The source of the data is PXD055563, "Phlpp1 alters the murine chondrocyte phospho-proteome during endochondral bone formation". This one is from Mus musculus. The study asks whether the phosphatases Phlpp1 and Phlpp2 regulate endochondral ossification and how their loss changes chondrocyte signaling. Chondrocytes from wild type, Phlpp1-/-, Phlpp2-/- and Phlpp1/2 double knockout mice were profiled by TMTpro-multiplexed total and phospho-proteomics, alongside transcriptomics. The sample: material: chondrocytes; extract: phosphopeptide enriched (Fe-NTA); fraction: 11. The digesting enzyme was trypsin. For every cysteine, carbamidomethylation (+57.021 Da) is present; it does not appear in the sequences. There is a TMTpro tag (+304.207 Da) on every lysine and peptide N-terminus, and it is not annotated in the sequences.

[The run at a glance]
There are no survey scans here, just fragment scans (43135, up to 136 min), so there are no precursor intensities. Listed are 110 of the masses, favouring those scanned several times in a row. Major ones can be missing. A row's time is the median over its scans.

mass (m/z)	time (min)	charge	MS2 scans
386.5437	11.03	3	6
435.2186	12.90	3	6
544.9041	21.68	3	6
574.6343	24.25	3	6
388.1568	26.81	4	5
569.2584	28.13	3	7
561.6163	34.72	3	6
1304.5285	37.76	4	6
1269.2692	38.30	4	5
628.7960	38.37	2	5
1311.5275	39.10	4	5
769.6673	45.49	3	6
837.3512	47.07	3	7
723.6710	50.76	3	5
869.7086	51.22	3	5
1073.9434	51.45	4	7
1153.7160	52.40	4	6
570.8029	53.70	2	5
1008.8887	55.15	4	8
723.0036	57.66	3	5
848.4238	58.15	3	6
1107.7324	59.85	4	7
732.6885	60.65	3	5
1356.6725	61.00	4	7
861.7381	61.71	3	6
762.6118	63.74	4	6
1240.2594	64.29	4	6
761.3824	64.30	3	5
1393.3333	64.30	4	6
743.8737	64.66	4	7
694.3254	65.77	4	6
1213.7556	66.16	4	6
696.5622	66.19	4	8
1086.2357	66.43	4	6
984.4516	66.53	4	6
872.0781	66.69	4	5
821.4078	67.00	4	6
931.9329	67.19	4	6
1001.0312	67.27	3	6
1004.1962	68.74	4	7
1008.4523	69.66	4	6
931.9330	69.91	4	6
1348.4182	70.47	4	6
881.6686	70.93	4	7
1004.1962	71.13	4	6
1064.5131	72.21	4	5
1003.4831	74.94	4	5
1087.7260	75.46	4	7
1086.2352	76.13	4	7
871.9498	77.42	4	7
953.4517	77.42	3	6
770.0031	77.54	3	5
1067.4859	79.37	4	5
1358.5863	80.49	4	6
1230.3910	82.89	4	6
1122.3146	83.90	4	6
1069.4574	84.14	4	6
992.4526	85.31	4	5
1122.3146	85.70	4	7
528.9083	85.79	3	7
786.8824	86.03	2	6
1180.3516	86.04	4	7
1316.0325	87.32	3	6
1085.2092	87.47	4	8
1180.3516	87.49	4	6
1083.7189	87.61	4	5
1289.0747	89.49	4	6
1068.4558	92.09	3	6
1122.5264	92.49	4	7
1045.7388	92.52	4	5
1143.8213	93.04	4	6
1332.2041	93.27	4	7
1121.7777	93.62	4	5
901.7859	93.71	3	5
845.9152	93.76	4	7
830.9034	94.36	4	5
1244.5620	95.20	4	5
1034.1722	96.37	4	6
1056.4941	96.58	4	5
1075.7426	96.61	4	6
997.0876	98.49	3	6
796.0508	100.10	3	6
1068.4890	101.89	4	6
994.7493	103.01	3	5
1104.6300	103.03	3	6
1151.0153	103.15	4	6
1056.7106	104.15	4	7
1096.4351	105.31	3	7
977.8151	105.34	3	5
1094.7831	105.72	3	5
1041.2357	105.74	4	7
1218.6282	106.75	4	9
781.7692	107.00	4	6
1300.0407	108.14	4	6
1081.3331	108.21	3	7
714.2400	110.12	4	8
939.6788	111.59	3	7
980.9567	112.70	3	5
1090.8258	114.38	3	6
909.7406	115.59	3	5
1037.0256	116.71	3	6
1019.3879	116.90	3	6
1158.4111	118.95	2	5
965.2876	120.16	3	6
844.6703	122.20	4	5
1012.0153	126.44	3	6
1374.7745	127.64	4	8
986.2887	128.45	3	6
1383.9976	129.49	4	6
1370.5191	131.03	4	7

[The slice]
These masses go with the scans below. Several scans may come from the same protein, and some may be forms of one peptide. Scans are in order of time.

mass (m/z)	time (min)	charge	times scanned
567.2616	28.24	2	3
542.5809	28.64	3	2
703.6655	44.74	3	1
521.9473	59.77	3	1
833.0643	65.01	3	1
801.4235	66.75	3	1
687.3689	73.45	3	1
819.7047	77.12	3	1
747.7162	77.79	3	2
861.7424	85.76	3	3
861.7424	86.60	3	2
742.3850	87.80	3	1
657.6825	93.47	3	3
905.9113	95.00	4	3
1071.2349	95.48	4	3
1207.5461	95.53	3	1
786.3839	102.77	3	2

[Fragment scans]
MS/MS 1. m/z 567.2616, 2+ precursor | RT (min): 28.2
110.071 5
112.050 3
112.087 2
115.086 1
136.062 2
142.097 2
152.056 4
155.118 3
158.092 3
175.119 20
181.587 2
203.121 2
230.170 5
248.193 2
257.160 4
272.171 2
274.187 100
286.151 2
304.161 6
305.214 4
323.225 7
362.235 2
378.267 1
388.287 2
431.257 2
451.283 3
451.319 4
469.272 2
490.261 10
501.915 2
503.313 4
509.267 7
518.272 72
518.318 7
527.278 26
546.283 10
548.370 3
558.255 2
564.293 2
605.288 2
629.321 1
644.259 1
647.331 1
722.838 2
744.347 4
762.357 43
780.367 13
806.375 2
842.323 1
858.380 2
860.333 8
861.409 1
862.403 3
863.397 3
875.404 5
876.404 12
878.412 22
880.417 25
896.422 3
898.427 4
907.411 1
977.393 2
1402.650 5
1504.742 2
Proposed sequence: GS(+79.97)DTDVR (confidence 0.99)
Protein: Rho-associated protein kinase 2 (Rock2, P70336)
Interpreted peaks:
- 112.087: imm(R-NH3)
- 158.092: y1-NH3
- 175.119: y1
- 257.160: y2-NH3
- 274.187: y2
- 305.214: whole tag
- 362.235: b1
- 431.257: b2-H3PO4
- 490.261: y4
- 518.272: p-H3PO4(2+)
- 546.283: b3-H3PO4
- 558.255: p-H2O(2+)
- 605.288: y5
- 644.259: b3
- 647.331: b4-H3PO4
- 762.357: b5-H3PO4
- 842.323: b5-H2O
- 860.333: b5

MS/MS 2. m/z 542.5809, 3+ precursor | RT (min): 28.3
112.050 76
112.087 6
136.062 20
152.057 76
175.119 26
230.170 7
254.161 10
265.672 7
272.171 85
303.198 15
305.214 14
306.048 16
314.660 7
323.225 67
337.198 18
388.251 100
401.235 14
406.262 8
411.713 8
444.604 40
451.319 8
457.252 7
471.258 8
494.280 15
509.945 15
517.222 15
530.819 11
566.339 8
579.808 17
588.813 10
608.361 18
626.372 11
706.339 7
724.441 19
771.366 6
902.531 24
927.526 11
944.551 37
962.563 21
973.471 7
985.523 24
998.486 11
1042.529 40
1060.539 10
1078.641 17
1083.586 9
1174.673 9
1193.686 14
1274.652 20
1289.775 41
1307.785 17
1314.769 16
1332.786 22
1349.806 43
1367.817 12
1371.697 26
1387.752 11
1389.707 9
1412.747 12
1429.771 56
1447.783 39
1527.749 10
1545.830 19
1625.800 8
Proposed sequence: unidentified

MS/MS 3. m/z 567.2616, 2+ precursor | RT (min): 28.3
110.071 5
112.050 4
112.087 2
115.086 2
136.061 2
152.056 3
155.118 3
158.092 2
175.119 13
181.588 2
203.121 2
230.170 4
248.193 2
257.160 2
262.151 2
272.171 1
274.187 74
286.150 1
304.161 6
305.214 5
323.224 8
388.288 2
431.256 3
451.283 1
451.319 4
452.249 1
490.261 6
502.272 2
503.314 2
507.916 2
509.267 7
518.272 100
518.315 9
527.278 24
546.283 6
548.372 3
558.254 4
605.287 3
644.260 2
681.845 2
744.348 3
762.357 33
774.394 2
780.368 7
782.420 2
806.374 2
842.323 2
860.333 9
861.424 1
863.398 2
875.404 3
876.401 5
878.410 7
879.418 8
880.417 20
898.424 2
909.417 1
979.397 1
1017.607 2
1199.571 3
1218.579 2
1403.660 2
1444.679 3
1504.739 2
The same precursor as scan 1 and at about the same time. Recurring here: scan 1's b3, b5, y1, y2, y4 and y5.
Proposed sequence: GS(+79.97)DTDVR (confidence 0.99)
Protein: Rho-associated protein kinase 2 (Rock2, P70336)
Interpreted peaks:
- 112.087: imm(R-NH3)
- 158.092: y1-NH3
- 175.119: y1
- 257.160: y2-NH3
- 274.187: y2
- 305.214: whole tag
- 431.256: b2-H3PO4
- 490.261: y4
- 518.272: p-H3PO4(2+)
- 546.283: b3-H3PO4
- 558.254: p-H2O(2+)
- 605.287: y5
- 644.260: b3
- 762.357: b5-H3PO4
- 842.323: b5-H2O
- 860.333: b5
- 861.424: b6-H3PO4

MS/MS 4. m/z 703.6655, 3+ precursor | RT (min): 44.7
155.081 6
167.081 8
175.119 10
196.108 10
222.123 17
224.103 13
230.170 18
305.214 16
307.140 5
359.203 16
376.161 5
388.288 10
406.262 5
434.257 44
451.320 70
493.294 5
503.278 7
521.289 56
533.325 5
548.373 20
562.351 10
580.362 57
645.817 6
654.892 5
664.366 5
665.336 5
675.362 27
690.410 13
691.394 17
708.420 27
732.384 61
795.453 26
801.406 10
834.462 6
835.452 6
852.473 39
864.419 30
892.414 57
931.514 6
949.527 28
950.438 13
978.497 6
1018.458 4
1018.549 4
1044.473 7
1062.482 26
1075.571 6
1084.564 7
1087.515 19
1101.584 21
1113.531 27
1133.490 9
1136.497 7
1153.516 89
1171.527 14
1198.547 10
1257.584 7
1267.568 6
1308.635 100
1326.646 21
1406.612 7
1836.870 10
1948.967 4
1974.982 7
Proposed sequence: ESPGGCTS(+79.97)PGSQEK (confidence 0.95)
Protein: Microtubule-associated protein 9 (Map9, Q3TRR0)
Interpreted peaks:
- 155.081: PG internal
- 305.214: whole tag
- 406.262: a1
- 434.257: b1
- 451.320: y1
- 493.294: a2
- 503.278: b2-H2O
- 521.289: b2
- 562.351: y2-H2O
- 580.362: y2
- 675.362: b4
- 690.410: y3-H2O
- 691.394: y3-NH3
- 708.420: y3
- 732.384: b5
- 795.453: y4
- 834.462: y5-H2O
- 835.452: y5-NH3
- 852.473: y5
- 864.419: a6
- 892.414: b6
- 931.514: y6-H2O
- 949.527: y6
- 1018.549: y7-H3PO4
- 1062.482: b8-H3PO4

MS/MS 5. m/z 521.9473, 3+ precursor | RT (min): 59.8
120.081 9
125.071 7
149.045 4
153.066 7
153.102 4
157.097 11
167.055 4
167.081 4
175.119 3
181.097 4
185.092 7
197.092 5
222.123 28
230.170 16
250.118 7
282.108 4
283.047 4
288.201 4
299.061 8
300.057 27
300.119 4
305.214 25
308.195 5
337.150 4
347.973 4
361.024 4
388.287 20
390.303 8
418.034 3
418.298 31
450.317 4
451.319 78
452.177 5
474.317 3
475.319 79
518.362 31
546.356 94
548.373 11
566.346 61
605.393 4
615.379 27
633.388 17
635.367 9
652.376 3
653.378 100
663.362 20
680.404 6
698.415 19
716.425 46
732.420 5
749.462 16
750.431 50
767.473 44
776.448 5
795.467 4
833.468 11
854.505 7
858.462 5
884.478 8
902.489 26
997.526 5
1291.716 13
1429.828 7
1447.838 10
Proposed sequence: LGAST(+79.97)PSDK (confidence 0.95)
Protein: BMP-2-inducible protein kinase (Bmp2k, Q91Z96)
Interpreted peaks:
- 157.097: PS-CO internal
- 167.081: PS-H2O internal
- 185.092: PS internal
- 282.108: PSD-H2O internal
- 300.119: PSD internal
- 305.214: whole tag
- 390.303: a1
- 418.298: b1
- 451.319: y1
- 475.319: b2
- 518.362: a3
- 546.356: b3
- 566.346: y2
- 605.393: a4
- 615.379: b4-H2O
- 633.388: b4
- 635.367: y3-H2O
- 653.378: y3
- 716.425: b5-H3PO4
- 732.420: y4-H2O
- 750.431: y4
- 833.468: y5-H3PO4

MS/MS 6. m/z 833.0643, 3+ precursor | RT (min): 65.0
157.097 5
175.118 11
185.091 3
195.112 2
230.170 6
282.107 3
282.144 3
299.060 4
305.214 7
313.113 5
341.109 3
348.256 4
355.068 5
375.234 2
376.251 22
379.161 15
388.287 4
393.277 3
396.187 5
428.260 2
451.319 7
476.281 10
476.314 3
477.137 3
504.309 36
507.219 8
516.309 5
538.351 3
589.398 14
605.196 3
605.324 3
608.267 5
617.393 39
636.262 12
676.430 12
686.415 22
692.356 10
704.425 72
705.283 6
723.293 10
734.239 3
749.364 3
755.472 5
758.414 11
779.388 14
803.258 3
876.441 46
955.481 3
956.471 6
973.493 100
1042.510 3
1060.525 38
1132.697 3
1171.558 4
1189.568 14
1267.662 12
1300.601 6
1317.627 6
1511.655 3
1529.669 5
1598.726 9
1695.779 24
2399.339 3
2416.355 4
Proposed sequence: AQLSPPS(+79.97)DQESPPSSETSIR (confidence 0.98)
Protein: Chloride channel protein 2 (Clcn2, Q9R0A1)
Interpreted peaks:
- 157.097: SP-CO internal
- 175.118: y1
- 185.091: SP internal
- 195.112: PP internal
- 282.144: SPP internal
- 305.214: whole tag
- 348.256: a1
- 375.234: y3
- 376.251: b1
- 476.281: y4
- 476.314: a2
- 477.137: PPS(+79.97)D internal
- 504.309: b2
- 589.398: a3
- 605.196: PPS(+79.97)DQ internal
- 605.324: y5
- 617.393: b3
- 676.430: a4
- 686.415: b4-H2O
- 692.356: y6
- 704.425: b4
- 734.239: PPS(+79.97)DQE internal
- 779.388: y7
- 876.441: y8
- 955.481: y9-H2O
- 956.471: y9-NH3
- 973.493: y9
- 1042.510: y10-H2O
- 1060.525: y10
- 1171.558: y11-H2O
- 1189.568: y11
- 1300.601: y12-NH3
- 1317.627: y12
- 1598.726: y15-H3PO4
- 1695.779: y16-H3PO4

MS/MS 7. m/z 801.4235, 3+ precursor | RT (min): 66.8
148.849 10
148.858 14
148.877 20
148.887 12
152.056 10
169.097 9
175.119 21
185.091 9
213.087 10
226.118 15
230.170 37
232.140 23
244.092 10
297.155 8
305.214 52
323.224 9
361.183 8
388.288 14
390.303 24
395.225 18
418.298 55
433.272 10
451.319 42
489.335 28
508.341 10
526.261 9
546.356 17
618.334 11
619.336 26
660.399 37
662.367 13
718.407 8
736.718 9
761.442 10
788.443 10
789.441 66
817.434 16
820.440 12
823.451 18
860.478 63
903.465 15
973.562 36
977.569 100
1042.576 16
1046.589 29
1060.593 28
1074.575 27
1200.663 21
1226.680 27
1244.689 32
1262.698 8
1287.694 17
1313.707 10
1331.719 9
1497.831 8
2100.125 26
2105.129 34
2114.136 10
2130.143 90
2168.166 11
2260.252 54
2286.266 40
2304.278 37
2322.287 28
Proposed sequence: LAGNEALSPTS(+79.97)PSKEGR (confidence 0.95)
Protein: Proline and serine-rich protein 2 (Proser2, Q8C5R2)
Interpreted peaks:
- 175.119: y1
- 185.091: SP internal
- 232.140: y2
- 244.092: NE internal
- 305.214: whole tag
- 361.183: y3
- 390.303: a1
- 418.298: b1
- 489.335: b2
- 546.356: b3
- 660.399: b4
- 761.442: a5
- 789.441: b5
- 860.478: b6
- 973.562: b7
- 977.569: y6
- 1042.576: b8-H2O
- 1046.589: y7-H3PO4
- 1060.593: b8
- 1244.689: y9-H3PO4
- 1331.719: y10-H3PO4

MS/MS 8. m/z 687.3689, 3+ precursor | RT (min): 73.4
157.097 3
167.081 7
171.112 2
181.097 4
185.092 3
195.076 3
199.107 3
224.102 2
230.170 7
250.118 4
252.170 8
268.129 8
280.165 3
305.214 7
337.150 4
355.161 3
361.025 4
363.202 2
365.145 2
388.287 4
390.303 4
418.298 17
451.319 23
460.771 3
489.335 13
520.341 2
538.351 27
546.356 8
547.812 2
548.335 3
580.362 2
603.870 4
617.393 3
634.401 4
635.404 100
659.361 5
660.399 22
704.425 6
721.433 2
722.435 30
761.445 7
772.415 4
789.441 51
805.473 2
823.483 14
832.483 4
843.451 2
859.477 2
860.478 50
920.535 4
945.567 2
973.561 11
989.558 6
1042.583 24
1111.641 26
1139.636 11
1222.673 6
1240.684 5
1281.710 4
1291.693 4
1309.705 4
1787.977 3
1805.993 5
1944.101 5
Compared with scan 7, the neutral mass is about 342.16 Da lighter. Recurring here: scan 7's b1, b2, b3, b4, b5, b6 and b7. Shifted by that mass: scan 7's y6 to 635.404 (y3 here).
Proposed sequence: LAGNEALS(+79.97)PTSPSK (confidence 0.99)
Protein: Proline and serine-rich protein 2 (Proser2, Q8C5R2)
Interpreted peaks:
- 157.097: SP-CO internal
- 167.081: SP-H2O internal
- 171.112: PT-CO internal
- 181.097: PT-H2O internal
- 185.092: SP internal
- 199.107: PT internal
- 305.214: whole tag
- 390.303: a1
- 418.298: b1
- 451.319: y1
- 460.771: y6(2+)
- 489.335: b2
- 520.341: y2-H2O
- 538.351: y2
- 546.356: b3
- 617.393: y3-H2O
- 635.404: y3
- 660.399: b4
- 704.425: y4-H2O
- 722.435: y4
- 761.445: a5
- 772.415: b5-NH3
- 789.441: b5
- 805.473: y5-H2O
- 823.483: y5
- 832.483: a6
- 843.451: b6-NH3
- 860.478: b6
- 920.535: y6
- 945.567: a7
- 973.561: b7
- 989.558: y7-H3PO4
- 1042.583: b8-H3PO4
- 1139.636: b9-H3PO4
- 1240.684: b10-H3PO4

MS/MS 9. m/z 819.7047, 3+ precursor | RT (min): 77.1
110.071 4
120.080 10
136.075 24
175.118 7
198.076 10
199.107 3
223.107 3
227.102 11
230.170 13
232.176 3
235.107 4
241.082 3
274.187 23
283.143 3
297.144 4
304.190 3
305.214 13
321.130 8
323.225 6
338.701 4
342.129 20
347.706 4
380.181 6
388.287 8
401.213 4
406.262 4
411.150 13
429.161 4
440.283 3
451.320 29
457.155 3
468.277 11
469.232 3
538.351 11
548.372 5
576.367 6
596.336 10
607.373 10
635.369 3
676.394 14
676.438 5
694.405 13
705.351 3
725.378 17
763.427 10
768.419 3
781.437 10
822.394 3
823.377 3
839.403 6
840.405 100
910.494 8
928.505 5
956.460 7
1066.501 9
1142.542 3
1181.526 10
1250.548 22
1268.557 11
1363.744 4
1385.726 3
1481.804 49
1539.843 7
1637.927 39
Proposed sequence: YQEDPEDSYFSSS(+79.97)SK (confidence 0.95)
Protein: ADP-ribosylation factor GTPase-activating protein 3 (Arfgap3, Q9D8S3)
Interpreted peaks:
- 120.080: imm(F)
- 136.075: imm(Y)
- 199.107: PE-CO internal
- 227.102: PE internal
- 235.107: FS internal
- 304.190: y3-H3PO4(2+)
- 305.214: whole tag
- 342.129: EDP internal
- 347.706: y4-H3PO4(2+)
- 429.161: PEDS internal
- 440.283: a1
- 451.320: y1
- 457.155: DPED internal
- 468.277: b1
- 538.351: y2
- 596.336: b2
- 607.373: y3-H3PO4
- 694.405: y4-H3PO4
- 705.351: y3
- 725.378: b3
- 781.437: y5-H3PO4
- 822.394: b4-H2O
- 823.377: b4-NH3
- 840.405: b4
- 928.505: y6-H3PO4
- 1066.501: b6
- 1181.526: b7
- 1250.548: b8-H2O
- 1268.557: b8

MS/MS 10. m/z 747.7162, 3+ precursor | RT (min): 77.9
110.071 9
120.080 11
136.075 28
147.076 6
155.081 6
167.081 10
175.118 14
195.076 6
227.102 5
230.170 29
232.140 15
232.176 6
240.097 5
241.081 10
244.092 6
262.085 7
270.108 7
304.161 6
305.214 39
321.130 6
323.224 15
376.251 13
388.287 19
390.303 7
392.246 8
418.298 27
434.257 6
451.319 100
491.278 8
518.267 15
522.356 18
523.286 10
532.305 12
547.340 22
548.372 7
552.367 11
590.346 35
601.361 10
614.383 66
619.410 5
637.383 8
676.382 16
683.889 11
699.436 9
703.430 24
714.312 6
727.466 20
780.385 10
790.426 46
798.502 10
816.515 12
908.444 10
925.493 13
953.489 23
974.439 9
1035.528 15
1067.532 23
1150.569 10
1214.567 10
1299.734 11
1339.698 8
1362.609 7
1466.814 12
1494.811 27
Proposed sequence: LEENYNM(+15.99)NDALYK (confidence 0.99)
Protein: Serpin B6 (Serpinb6, Q60854)
Interpreted peaks:
- 136.075: imm(Y)
- 305.214: whole tag
- 390.303: a1
- 418.298: b1
- 451.319: y1
- 547.340: b2
- 614.383: y2
- 676.382: b3
- 727.466: y3
- 790.426: b4
- 798.502: y4
- 925.493: a5
- 953.489: b5
- 1067.532: b6
- 1150.569: b7-CH4SO
- 1214.567: b7

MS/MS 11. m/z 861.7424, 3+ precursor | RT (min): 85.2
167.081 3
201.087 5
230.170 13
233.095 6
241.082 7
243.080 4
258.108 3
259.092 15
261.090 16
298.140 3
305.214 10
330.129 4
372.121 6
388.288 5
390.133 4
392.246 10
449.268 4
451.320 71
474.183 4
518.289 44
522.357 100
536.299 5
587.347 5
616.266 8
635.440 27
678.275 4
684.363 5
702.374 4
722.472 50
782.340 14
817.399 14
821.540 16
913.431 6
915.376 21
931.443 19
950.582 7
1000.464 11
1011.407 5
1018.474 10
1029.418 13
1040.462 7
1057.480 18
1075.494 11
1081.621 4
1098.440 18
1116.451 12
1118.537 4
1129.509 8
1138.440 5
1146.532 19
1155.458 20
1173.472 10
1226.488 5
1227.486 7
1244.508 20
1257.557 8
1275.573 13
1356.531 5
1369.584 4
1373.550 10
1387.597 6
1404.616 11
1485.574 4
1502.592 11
Proposed sequence: SGS(+79.97)PSDNSGAEEMEVSLAK (confidence 0.98)
Protein: RAC-alpha serine/threonine-protein kinase (Akt1, P31750)
Interpreted peaks:
- 201.087: AE internal
- 233.095: EM-CO internal
- 241.082: EE-H2O internal
- 243.080: EM-H2O internal
- 258.108: GAE internal
- 259.092: EE internal
- 261.090: EM internal
- 305.214: whole tag
- 330.129: AEE internal
- 372.121: EEM-H2O internal
- 390.133: EEM internal
- 392.246: b1
- 449.268: b2
- 451.320: y1
- 518.289: b3-H3PO4
- 522.357: y2
- 616.266: b3
- 635.440: y3
- 702.374: b5-H3PO4
- 722.472: y4
- 782.340: b5-H2O
- 817.399: b6-H3PO4
- 821.540: y5
- 915.376: b6
- 931.443: b7-H3PO4
- 950.582: y6
- 1011.407: b7-H2O
- 1018.474: b8-H3PO4
- 1029.418: b7
- 1075.494: b9-H3PO4
- 1081.621: y7
- 1098.440: b8-H2O
- 1116.451: b8
- 1146.532: b10-H3PO4
- 1155.458: b9-H2O
- 1173.472: b9
- 1226.488: b10-H2O
- 1227.486: b10-NH3
- 1244.508: b10
- 1275.573: b11-H3PO4
- 1356.531: b11-NH3
- 1373.550: b11
- 1404.616: b12-H3PO4
- 1485.574: b12-NH3
- 1502.592: b12

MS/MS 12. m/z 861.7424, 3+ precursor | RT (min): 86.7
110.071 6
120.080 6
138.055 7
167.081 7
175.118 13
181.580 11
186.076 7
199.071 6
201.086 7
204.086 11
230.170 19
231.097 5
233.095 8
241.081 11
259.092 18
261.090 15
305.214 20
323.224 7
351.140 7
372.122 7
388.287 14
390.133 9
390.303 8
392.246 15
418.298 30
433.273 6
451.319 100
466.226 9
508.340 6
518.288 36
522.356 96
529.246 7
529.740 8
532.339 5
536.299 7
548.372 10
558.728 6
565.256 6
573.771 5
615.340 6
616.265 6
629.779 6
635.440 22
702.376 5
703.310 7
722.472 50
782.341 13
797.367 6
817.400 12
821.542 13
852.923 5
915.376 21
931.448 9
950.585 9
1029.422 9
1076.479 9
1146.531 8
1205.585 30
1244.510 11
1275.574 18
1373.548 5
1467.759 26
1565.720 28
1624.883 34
The same precursor as scan 11, but 2 min later. Recurring here: that scan's b10, b11, y1, y2, y3, y4, y5 and y6.
Proposed sequence: SGS(+79.97)PSDNSGAEEMEVSLAK (confidence 0.98)
Protein: RAC-alpha serine/threonine-protein kinase (Akt1, P31750)
Interpreted peaks:
- 201.086: AE internal
- 231.097: EE-CO internal
- 233.095: EM-CO internal
- 241.081: EE-H2O internal
- 259.092: EE internal
- 261.090: EM internal
- 305.214: whole tag
- 372.122: EEM-H2O internal
- 390.133: EEM internal
- 392.246: b1
- 451.319: y1
- 518.288: b3-H3PO4
- 522.356: y2
- 615.340: b4-H3PO4
- 616.265: b3
- 635.440: y3
- 702.376: b5-H3PO4
- 722.472: y4
- 782.341: b5-H2O
- 817.400: b6-H3PO4
- 821.542: y5
- 915.376: b6
- 931.448: b7-H3PO4
- 950.585: y6
- 1029.422: b7
- 1146.531: b10-H3PO4
- 1244.510: b10
- 1275.574: b11-H3PO4
- 1373.548: b11
- 1467.759: y11

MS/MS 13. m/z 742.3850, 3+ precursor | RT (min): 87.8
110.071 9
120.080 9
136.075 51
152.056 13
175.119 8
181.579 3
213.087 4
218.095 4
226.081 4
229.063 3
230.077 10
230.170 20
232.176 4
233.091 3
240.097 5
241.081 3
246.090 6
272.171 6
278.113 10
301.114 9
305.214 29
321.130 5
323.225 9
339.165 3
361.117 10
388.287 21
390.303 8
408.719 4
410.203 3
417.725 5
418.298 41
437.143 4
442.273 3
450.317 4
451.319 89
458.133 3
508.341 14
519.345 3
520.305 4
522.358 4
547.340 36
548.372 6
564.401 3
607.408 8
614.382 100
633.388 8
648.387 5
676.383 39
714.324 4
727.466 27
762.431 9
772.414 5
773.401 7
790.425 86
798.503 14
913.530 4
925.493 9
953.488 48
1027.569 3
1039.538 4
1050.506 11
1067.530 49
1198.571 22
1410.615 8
Against scan 10, this peptide measures about 15.99 Da lighter. Shared peaks include scan 10's b3, b4, b5, b6, y1, y2, y3 and y4. Moved by the same mass: scan 10's b7 to 1198.571.
Proposed sequence: LEENYNMNDALYK (confidence 0.99)
Protein: Serpin B6 (Serpinb6, Q60854)
Interpreted peaks:
- 136.075: imm(Y)
- 218.095: NM-CO internal
- 230.077: ND internal
- 246.090: NM internal
- 278.113: NY internal
- 301.114: NDA internal
- 305.214: whole tag
- 361.117: MND internal
- 390.303: a1
- 418.298: b1
- 451.319: y1
- 519.345: a2
- 547.340: b2
- 614.382: y2
- 648.387: a3
- 676.383: b3
- 727.466: y3
- 762.431: a4
- 772.414: b4-H2O
- 773.401: b4-NH3
- 790.425: b4
- 798.503: y4
- 913.530: y5
- 925.493: a5
- 953.488: b5
- 1027.569: y6
- 1039.538: a6
- 1050.506: b6-NH3
- 1067.530: b6
- 1198.571: b7
- 1410.615: b9-NH3

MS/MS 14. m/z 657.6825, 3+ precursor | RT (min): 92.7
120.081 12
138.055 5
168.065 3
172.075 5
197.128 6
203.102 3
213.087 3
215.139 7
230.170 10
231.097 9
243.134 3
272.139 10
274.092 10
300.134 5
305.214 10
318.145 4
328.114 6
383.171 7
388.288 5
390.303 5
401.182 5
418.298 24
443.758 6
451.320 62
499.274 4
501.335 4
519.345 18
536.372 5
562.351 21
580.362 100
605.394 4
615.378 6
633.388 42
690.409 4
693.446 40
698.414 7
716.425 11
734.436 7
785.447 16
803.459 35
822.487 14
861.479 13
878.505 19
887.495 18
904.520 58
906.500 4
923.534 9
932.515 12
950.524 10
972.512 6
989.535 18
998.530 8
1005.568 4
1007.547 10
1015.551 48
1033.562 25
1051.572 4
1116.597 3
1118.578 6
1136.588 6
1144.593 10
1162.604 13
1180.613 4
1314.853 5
Proposed sequence: LTNTS(+79.97)FTEIEK (confidence 0.98)
Protein: ADP-ribosylation factor GTPase-activating protein 3 (Arfgap3, Q9D8S3)
Interpreted peaks:
- 120.081: imm(F)
- 203.102: TE-CO internal
- 213.087: TE-H2O internal
- 215.139: EI-CO internal
- 231.097: TE internal
- 243.134: EI internal
- 305.214: whole tag
- 390.303: a1
- 418.298: b1
- 451.320: y1
- 501.335: b2-H2O
- 519.345: b2
- 562.351: y2-H2O
- 580.362: y2
- 605.394: a3
- 615.378: b3-H2O
- 633.388: b3
- 693.446: y3
- 716.425: b4-H2O
- 734.436: b4
- 803.459: b5-H3PO4
- 822.487: y4
- 923.534: y5
- 950.524: b6-H3PO4
- 1051.572: b7-H3PO4
- 1180.613: b8-H3PO4

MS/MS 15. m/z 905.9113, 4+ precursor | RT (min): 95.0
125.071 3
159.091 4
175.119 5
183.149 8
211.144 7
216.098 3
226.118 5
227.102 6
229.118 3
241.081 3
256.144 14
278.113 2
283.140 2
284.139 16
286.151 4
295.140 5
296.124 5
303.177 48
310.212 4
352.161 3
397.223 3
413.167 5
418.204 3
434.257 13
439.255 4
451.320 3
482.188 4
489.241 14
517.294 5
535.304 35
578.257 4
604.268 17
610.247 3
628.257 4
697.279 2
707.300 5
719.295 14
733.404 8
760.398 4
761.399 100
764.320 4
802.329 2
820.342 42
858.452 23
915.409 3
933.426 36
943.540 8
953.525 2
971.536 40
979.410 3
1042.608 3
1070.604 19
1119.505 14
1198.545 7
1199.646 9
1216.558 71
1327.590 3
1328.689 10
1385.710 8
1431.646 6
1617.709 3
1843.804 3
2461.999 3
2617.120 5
Proposed sequence: ETPEPLVEEGPQS(+79.97)PEGESQPWLTDDADQR (confidence 0.99)
Protein: Capping protein-inhibiting regulator of actin dynamics (Cracd, Q5PR69)
Interpreted peaks:
- 159.091: imm(W)
- 175.119: y1
- 183.149: PL-CO internal
- 211.144: PL internal
- 216.098: SQ internal
- 226.118: PQ internal
- 227.102: PE internal
- 229.118: VE internal
- 256.144: PW-CO internal
- 283.140: GPQ internal
- 284.139: PW internal
- 286.151: y2-NH3
- 303.177: y2
- 310.212: PLV internal
- 397.223: PWL internal
- 413.167: EEGP internal
- 418.204: y3
- 434.257: b1
- 439.255: EPLV internal
- 489.241: y4
- 517.294: b2-H2O
- 535.304: b2
- 604.268: y5
- 628.257: PEGESQ internal
- 719.295: y6
- 733.404: a4
- 761.399: b4
- 802.329: y7-H2O
- 820.342: y7
- 858.452: b5
- 915.409: y8-H2O
- 933.426: y8
- 943.540: a6
- 953.525: b6-H2O
- 971.536: b6
- 1042.608: a7
- 1070.604: b7
- 1119.505: y9
- 1198.545: y10-H2O
- 1199.646: b8
- 1216.558: y10
- 1327.590: y11-NH3
- 1328.689: b9
- 1385.710: b10
- 1431.646: y12
- 1617.709: y14
- 1843.804: y16

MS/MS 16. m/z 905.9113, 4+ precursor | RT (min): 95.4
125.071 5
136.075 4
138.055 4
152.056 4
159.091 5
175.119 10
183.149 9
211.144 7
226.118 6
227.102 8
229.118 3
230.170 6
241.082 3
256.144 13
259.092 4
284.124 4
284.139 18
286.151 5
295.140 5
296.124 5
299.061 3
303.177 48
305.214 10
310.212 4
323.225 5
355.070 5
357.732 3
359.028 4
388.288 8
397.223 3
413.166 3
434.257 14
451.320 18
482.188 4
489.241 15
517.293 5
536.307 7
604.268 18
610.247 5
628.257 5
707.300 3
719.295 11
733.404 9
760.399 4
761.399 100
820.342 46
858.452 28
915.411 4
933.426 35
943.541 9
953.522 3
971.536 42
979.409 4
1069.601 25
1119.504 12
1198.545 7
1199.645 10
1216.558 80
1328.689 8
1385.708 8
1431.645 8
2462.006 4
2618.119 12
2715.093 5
Same precursor as scan 15 and at about the same time. The peaks in common include that scan's y4, y5, y6, y7, y8, y9, y10 and y12.
Proposed sequence: ETPEPLVEEGPQS(+79.97)PEGESQPWLTDDADQR (confidence 0.95)
Protein: Capping protein-inhibiting regulator of actin dynamics (Cracd, Q5PR69)
Interpreted peaks:
- 159.091: imm(W)
- 175.119: y1
- 183.149: PL-CO internal
- 211.144: PL internal
- 226.118: PQ internal
- 227.102: PE internal
- 229.118: VE internal
- 241.082: EE-H2O internal
- 256.144: PW-CO internal
- 259.092: EE internal
- 284.124: EGP internal
- 284.139: PW internal
- 286.151: y2-NH3
- 303.177: y2
- 305.214: whole tag
- 310.212: PLV internal
- 397.223: PWL internal
- 413.166: EEGP internal
- 434.257: b1
- 489.241: y4
- 517.293: b2-H2O
- 536.307: PEPLV internal
- 604.268: y5
- 628.257: PEGESQ internal
- 719.295: y6
- 733.404: a4
- 761.399: b4
- 820.342: y7
- 858.452: b5
- 915.411: y8-H2O
- 933.426: y8
- 943.541: a6
- 953.522: b6-H2O
- 971.536: b6
- 1119.504: y9
- 1198.545: y10-H2O
- 1199.645: b8
- 1216.558: y10
- 1328.689: b9
- 1385.708: b10
- 1431.645: y12

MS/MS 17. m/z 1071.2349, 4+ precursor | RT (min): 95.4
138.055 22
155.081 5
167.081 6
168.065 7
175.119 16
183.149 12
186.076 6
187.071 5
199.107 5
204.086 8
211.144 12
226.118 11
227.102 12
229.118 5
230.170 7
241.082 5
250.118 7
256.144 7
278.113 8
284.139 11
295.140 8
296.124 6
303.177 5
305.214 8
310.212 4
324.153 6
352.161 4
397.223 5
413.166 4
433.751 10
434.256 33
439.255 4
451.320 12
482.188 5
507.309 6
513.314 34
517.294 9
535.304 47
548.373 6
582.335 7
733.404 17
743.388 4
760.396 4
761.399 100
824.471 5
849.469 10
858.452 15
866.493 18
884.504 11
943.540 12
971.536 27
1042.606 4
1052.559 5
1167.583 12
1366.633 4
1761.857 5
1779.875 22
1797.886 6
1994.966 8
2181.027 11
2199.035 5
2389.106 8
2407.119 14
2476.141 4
Compared with scan 15, this peptide measures about 661.29 Da heavier. Recurring here: scan 15's b1, b2, b4, b5, b6, y1 and y2.
Proposed sequence: ETPEPLVEEGPQS(+79.97)PEGESQPWLTDDADQRS(+79.97)PLQR (confidence 0.90)
Protein: Capping protein-inhibiting regulator of actin dynamics (Cracd, Q5PR69)
Interpreted peaks:
- 155.081: GP internal
- 175.119: y1
- 183.149: PL-CO internal
- 187.071: EG internal
- 199.107: TP internal
- 211.144: PL internal
- 226.118: PQ internal
- 227.102: PE internal
- 229.118: VE internal
- 256.144: PW-CO internal
- 284.139: PW internal
- 303.177: y2
- 305.214: whole tag
- 310.212: PLV internal
- 324.153: PEP internal
- 397.223: PWL internal
- 413.166: EEGP internal
- 433.751: y7-H3PO4(2+)
- 434.256: b1
- 439.255: EPLV internal
- 507.309: a2
- 513.314: y4
- 517.294: b2-H2O
- 535.304: b2
- 582.335: y5-H3PO4
- 733.404: a4
- 743.388: b4-H2O
- 761.399: b4
- 858.452: b5
- 866.493: y7-H3PO4
- 943.540: a6
- 971.536: b6
- 1052.559: y9-H3PO4
- 1167.583: y10-H3PO4
- 1779.875: y15-H3PO4
- 1994.966: y17-H3PO4
- 2181.027: y19-H3PO4
- 2407.119: y21-H3PO4

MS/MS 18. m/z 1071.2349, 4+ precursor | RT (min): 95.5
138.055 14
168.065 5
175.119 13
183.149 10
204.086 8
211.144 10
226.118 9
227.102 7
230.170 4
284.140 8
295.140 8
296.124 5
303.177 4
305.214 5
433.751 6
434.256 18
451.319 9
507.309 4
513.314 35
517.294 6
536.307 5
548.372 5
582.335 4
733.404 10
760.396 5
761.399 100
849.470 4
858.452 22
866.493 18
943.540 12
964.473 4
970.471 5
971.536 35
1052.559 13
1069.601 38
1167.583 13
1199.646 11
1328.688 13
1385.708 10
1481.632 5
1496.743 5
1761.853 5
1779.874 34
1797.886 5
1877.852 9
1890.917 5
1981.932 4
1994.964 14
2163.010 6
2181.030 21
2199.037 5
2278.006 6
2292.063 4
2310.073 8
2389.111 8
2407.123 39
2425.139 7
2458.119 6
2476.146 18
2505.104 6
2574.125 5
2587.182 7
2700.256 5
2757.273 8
Same precursor as scan 17 and at about the same time. The peaks in common include that scan's b1, b4, b5, b6, y1, y2 and y4.
Proposed sequence: ETPEPLVEEGPQS(+79.97)PEGESQPWLTDDADQRS(+79.97)PLQR (confidence 0.99)
Protein: Capping protein-inhibiting regulator of actin dynamics (Cracd, Q5PR69)
Interpreted peaks:
- 175.119: y1
- 183.149: PL-CO internal
- 211.144: PL internal
- 226.118: PQ internal
- 227.102: PE internal
- 284.140: PW internal
- 303.177: y2
- 305.214: whole tag
- 433.751: y7-H3PO4(2+)
- 434.256: b1
- 507.309: a2
- 513.314: y4
- 517.294: b2-H2O
- 536.307: PEPLV internal
- 582.335: y5-H3PO4
- 733.404: a4
- 761.399: b4
- 858.452: b5
- 866.493: y7-H3PO4
- 943.540: a6
- 964.473: y7
- 971.536: b6
- 1052.559: y9-H3PO4
- 1167.583: y10-H3PO4
- 1199.646: b8
- 1328.688: b9
- 1385.708: b10
- 1481.632: y12
- 1496.743: y13-H3PO4
- 1779.874: y15-H3PO4
- 1877.852: y15
- 1994.964: y17-H3PO4
- 2181.030: y19-H3PO4
- 2310.073: y20-H3PO4
- 2407.123: y21-H3PO4
- 2505.104: y21
- 2574.125: y22-H3PO4

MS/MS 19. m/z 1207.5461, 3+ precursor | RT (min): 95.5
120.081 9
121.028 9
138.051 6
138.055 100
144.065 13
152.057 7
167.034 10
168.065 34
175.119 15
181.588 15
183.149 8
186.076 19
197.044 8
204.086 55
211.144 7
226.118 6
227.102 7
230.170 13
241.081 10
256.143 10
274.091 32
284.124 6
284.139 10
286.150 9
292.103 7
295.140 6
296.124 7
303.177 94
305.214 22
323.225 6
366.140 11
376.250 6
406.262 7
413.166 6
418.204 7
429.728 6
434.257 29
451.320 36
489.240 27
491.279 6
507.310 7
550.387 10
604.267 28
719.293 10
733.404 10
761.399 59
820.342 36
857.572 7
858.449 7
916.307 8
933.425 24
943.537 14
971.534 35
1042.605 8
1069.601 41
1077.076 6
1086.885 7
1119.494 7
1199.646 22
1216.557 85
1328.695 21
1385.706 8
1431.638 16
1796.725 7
Same neutral mass as scan 15, at another charge. Shared peaks include that scan's y4, y5, y6, y7, y8, y9, y10 and y12.
Proposed sequence: ETPEPLVEEGPQS(+79.97)PEGESQPWLTDDADQR (confidence 0.95)
Protein: Capping protein-inhibiting regulator of actin dynamics (Cracd, Q5PR69)
Interpreted peaks:
- 175.119: y1
- 183.149: PL-CO internal
- 211.144: PL internal
- 226.118: PQ internal
- 227.102: PE internal
- 256.143: PW-CO internal
- 284.124: EGP internal
- 284.139: PW internal
- 286.150: y2-NH3
- 303.177: y2
- 305.214: whole tag
- 406.262: a1
- 413.166: EEGP internal
- 418.204: y3
- 434.257: b1
- 489.240: y4
- 507.310: a2
- 604.267: y5
- 719.293: y6
- 733.404: a4
- 761.399: b4
- 820.342: y7
- 858.449: b5
- 933.425: y8
- 943.537: a6
- 971.534: b6
- 1119.494: y9
- 1199.646: b8
- 1216.557: y10
- 1328.695: b9
- 1385.706: b10
- 1431.638: y12

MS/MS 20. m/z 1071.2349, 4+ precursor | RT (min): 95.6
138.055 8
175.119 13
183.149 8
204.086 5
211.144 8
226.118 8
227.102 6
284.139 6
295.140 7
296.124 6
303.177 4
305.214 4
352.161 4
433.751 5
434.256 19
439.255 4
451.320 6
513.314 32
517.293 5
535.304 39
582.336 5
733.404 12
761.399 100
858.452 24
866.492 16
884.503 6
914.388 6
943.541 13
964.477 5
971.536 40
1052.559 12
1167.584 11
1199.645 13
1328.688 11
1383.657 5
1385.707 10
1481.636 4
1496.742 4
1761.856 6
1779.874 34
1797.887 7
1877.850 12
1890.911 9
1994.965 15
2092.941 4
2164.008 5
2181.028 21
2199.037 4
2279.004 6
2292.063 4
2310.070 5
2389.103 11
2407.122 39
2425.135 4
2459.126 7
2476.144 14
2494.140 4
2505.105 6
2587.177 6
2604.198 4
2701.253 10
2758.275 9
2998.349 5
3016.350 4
Same precursor as scan 17 and at about the same time. Shared peaks include scan 17's b1, b2, b4, b5, b6, y1, y2 and y4.
Proposed sequence: ETPEPLVEEGPQS(+79.97)PEGESQPWLTDDADQRS(+79.97)PLQR (confidence 0.99)
Protein: Capping protein-inhibiting regulator of actin dynamics (Cracd, Q5PR69)
Interpreted peaks:
- 175.119: y1
- 183.149: PL-CO internal
- 211.144: PL internal
- 226.118: PQ internal
- 227.102: PE internal
- 284.139: PW internal
- 303.177: y2
- 305.214: whole tag
- 433.751: y7-H3PO4(2+)
- 434.256: b1
- 439.255: EPLV internal
- 513.314: y4
- 517.293: b2-H2O
- 535.304: b2
- 582.336: y5-H3PO4
- 733.404: a4
- 761.399: b4
- 858.452: b5
- 866.492: y7-H3PO4
- 943.541: a6
- 964.477: y7
- 971.536: b6
- 1052.559: y9-H3PO4
- 1167.584: y10-H3PO4
- 1199.645: b8
- 1328.688: b9
- 1383.657: y12-H3PO4
- 1385.707: b10
- 1481.636: y12
- 1496.742: y13-H3PO4
- 1779.874: y15-H3PO4
- 1877.850: y15
- 1994.965: y17-H3PO4
- 2092.941: y17
- 2181.028: y19-H3PO4
- 2279.004: y19
- 2310.070: y20-H3PO4
- 2407.122: y21-H3PO4
- 2505.105: y21

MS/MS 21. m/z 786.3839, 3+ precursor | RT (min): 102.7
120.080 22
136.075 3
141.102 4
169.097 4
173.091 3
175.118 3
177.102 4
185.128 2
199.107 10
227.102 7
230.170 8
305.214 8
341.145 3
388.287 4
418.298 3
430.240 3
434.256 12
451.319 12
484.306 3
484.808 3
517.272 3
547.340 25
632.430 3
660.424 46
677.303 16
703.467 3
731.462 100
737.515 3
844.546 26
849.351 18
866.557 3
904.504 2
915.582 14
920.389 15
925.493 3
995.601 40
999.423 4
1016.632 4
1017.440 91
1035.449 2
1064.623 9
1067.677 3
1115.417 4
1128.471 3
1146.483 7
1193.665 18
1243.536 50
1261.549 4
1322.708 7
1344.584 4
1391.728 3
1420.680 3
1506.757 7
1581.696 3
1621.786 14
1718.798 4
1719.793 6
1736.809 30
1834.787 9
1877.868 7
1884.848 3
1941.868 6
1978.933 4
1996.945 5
Proposed sequence: ELLALATPEPAGDCSS(+79.97)VSR (confidence 0.55); or ELLALATPEPAGDCSSVS(+79.97)R (confidence 0.30); or ELLALATPEPAGDCS(+79.97)SVSR (confidence 0.15)
Protein: Telomere length regulation protein TEL2 homolog (Telo2, Q9DC40)
Interpreted peaks for the leading candidate:
- 141.102: PA-CO internal
- 169.097: PA internal
- 173.091: AT internal
- 175.118: y1
- 185.128: LA internal
- 199.107: TP internal
- 227.102: PE internal
- 305.214: whole tag
- 341.145: PAGD internal
- 430.240: y4-H3PO4
- 434.256: b1
- 517.272: y5-H3PO4
- 547.340: b2
- 632.430: a3
- 660.424: b3
- 677.303: y6-H3PO4
- 703.467: a4
- 731.462: b4
- 844.546: b5
- 915.582: b6
- 920.389: y9-H3PO4
- 1016.632: b7
- 1017.440: y10-H3PO4
- 1115.417: y10
- 1146.483: y11-H3PO4
- 1243.536: y12-H3PO4
- 1344.584: y13-H3PO4

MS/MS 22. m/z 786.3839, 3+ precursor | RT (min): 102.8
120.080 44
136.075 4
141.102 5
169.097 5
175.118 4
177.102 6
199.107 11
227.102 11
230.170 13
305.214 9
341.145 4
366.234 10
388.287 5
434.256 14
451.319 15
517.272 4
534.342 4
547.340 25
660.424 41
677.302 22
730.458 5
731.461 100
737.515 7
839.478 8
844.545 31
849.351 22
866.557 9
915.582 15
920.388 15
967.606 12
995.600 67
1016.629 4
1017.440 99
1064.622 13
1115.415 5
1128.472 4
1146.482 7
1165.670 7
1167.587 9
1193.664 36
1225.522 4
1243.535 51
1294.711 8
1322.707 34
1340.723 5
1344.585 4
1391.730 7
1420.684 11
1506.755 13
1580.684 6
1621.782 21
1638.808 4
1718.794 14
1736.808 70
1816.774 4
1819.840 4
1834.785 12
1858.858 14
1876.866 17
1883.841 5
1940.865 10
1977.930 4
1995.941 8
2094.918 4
Proposed sequence: ELLALATPEPAGDCS(+79.97)SVSR (confidence 0.40); or ELLALATPEPAGDCSS(+79.97)VSR (confidence 0.40); or ELLALATPEPAGDCSSVS(+79.97)R (confidence 0.20)
Protein: Telomere length regulation protein TEL2 homolog (Telo2, Q9DC40)
Interpreted peaks for the leading candidate:
- 141.102: PA-CO internal
- 169.097: PA internal
- 175.118: y1
- 199.107: TP internal
- 227.102: PE internal
- 305.214: whole tag
- 341.145: PAGD internal
- 434.256: b1
- 517.272: y5-H3PO4
- 547.340: b2
- 660.424: b3
- 677.302: y6-H3PO4
- 731.461: b4
- 844.545: b5
- 915.582: b6
- 920.388: y9-H3PO4
- 1016.629: b7
- 1017.440: y10-H3PO4
- 1115.415: y10
- 1146.482: y11-H3PO4
- 1243.535: y12-H3PO4
- 1344.585: y13-H3PO4

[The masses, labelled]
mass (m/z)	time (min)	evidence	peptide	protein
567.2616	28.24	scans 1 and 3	GS(+79.97)DTDVR	Rock2
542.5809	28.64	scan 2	unknown	-
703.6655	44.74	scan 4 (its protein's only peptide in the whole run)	ESPGGCTS(+79.97)PGSQEK	Map9 (rests on one peptide)
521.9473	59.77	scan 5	LGAST(+79.97)PSDK	Bmp2k
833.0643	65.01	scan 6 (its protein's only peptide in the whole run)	AQLSPPS(+79.97)DQESPPSSETSIR	Clcn2 (rests on one peptide)
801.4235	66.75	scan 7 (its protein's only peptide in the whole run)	LAGNEALSPTS(+79.97)PSKEGR	Proser2 (rests on one peptide)
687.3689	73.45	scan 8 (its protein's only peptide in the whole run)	LAGNEALS(+79.97)PTSPSK	Proser2 (rests on one peptide)
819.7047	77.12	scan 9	YQEDPEDSYFSSS(+79.97)SK	Arfgap3
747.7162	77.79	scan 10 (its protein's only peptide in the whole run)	LEENYNM(+15.99)NDALYK	Serpinb6 (rests on one peptide)
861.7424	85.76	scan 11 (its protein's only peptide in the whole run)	SGS(+79.97)PSDNSGAEEMEVSLAK	Akt1 (rests on one peptide)
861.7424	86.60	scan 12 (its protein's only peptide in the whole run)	SGS(+79.97)PSDNSGAEEMEVSLAK	Akt1 (rests on one peptide)
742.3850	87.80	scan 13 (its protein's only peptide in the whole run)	LEENYNMNDALYK	Serpinb6 (rests on one peptide)
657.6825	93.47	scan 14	LTNTS(+79.97)FTEIEK	Arfgap3
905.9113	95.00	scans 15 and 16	ETPEPLVEEGPQS(+79.97)PEGESQPWLTDDADQR	Cracd
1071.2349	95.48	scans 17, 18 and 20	ETPEPLVEEGPQS(+79.97)PEGESQPWLTDDADQRS(+79.97)PLQR	Cracd
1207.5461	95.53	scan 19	ETPEPLVEEGPQS(+79.97)PEGESQPWLTDDADQR	Cracd
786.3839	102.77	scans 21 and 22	ELLALATPEPAGDCSS(+79.97)VSR (site uncertain)	Telo2

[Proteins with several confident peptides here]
- Scans 7 and 8: 2 peptides of Proline and serine-rich protein 2 (Proser2, Q8C5R2). These scans cover residues 213-229 of its 471 residues.
- Scans 9 and 14: 2 peptides of ADP-ribosylation factor GTPase-activating protein 3 (Arfgap3, Q9D8S3). These scans cover residues 237-247 and 341-355 of its 523 residues.
- Scans 15, 16, 17, 18, 19 and 20: 2 peptides of Capping protein-inhibiting regulator of actin dynamics (Cracd, Q5PR69). These scans cover residues 481-514 of its 1291 residues.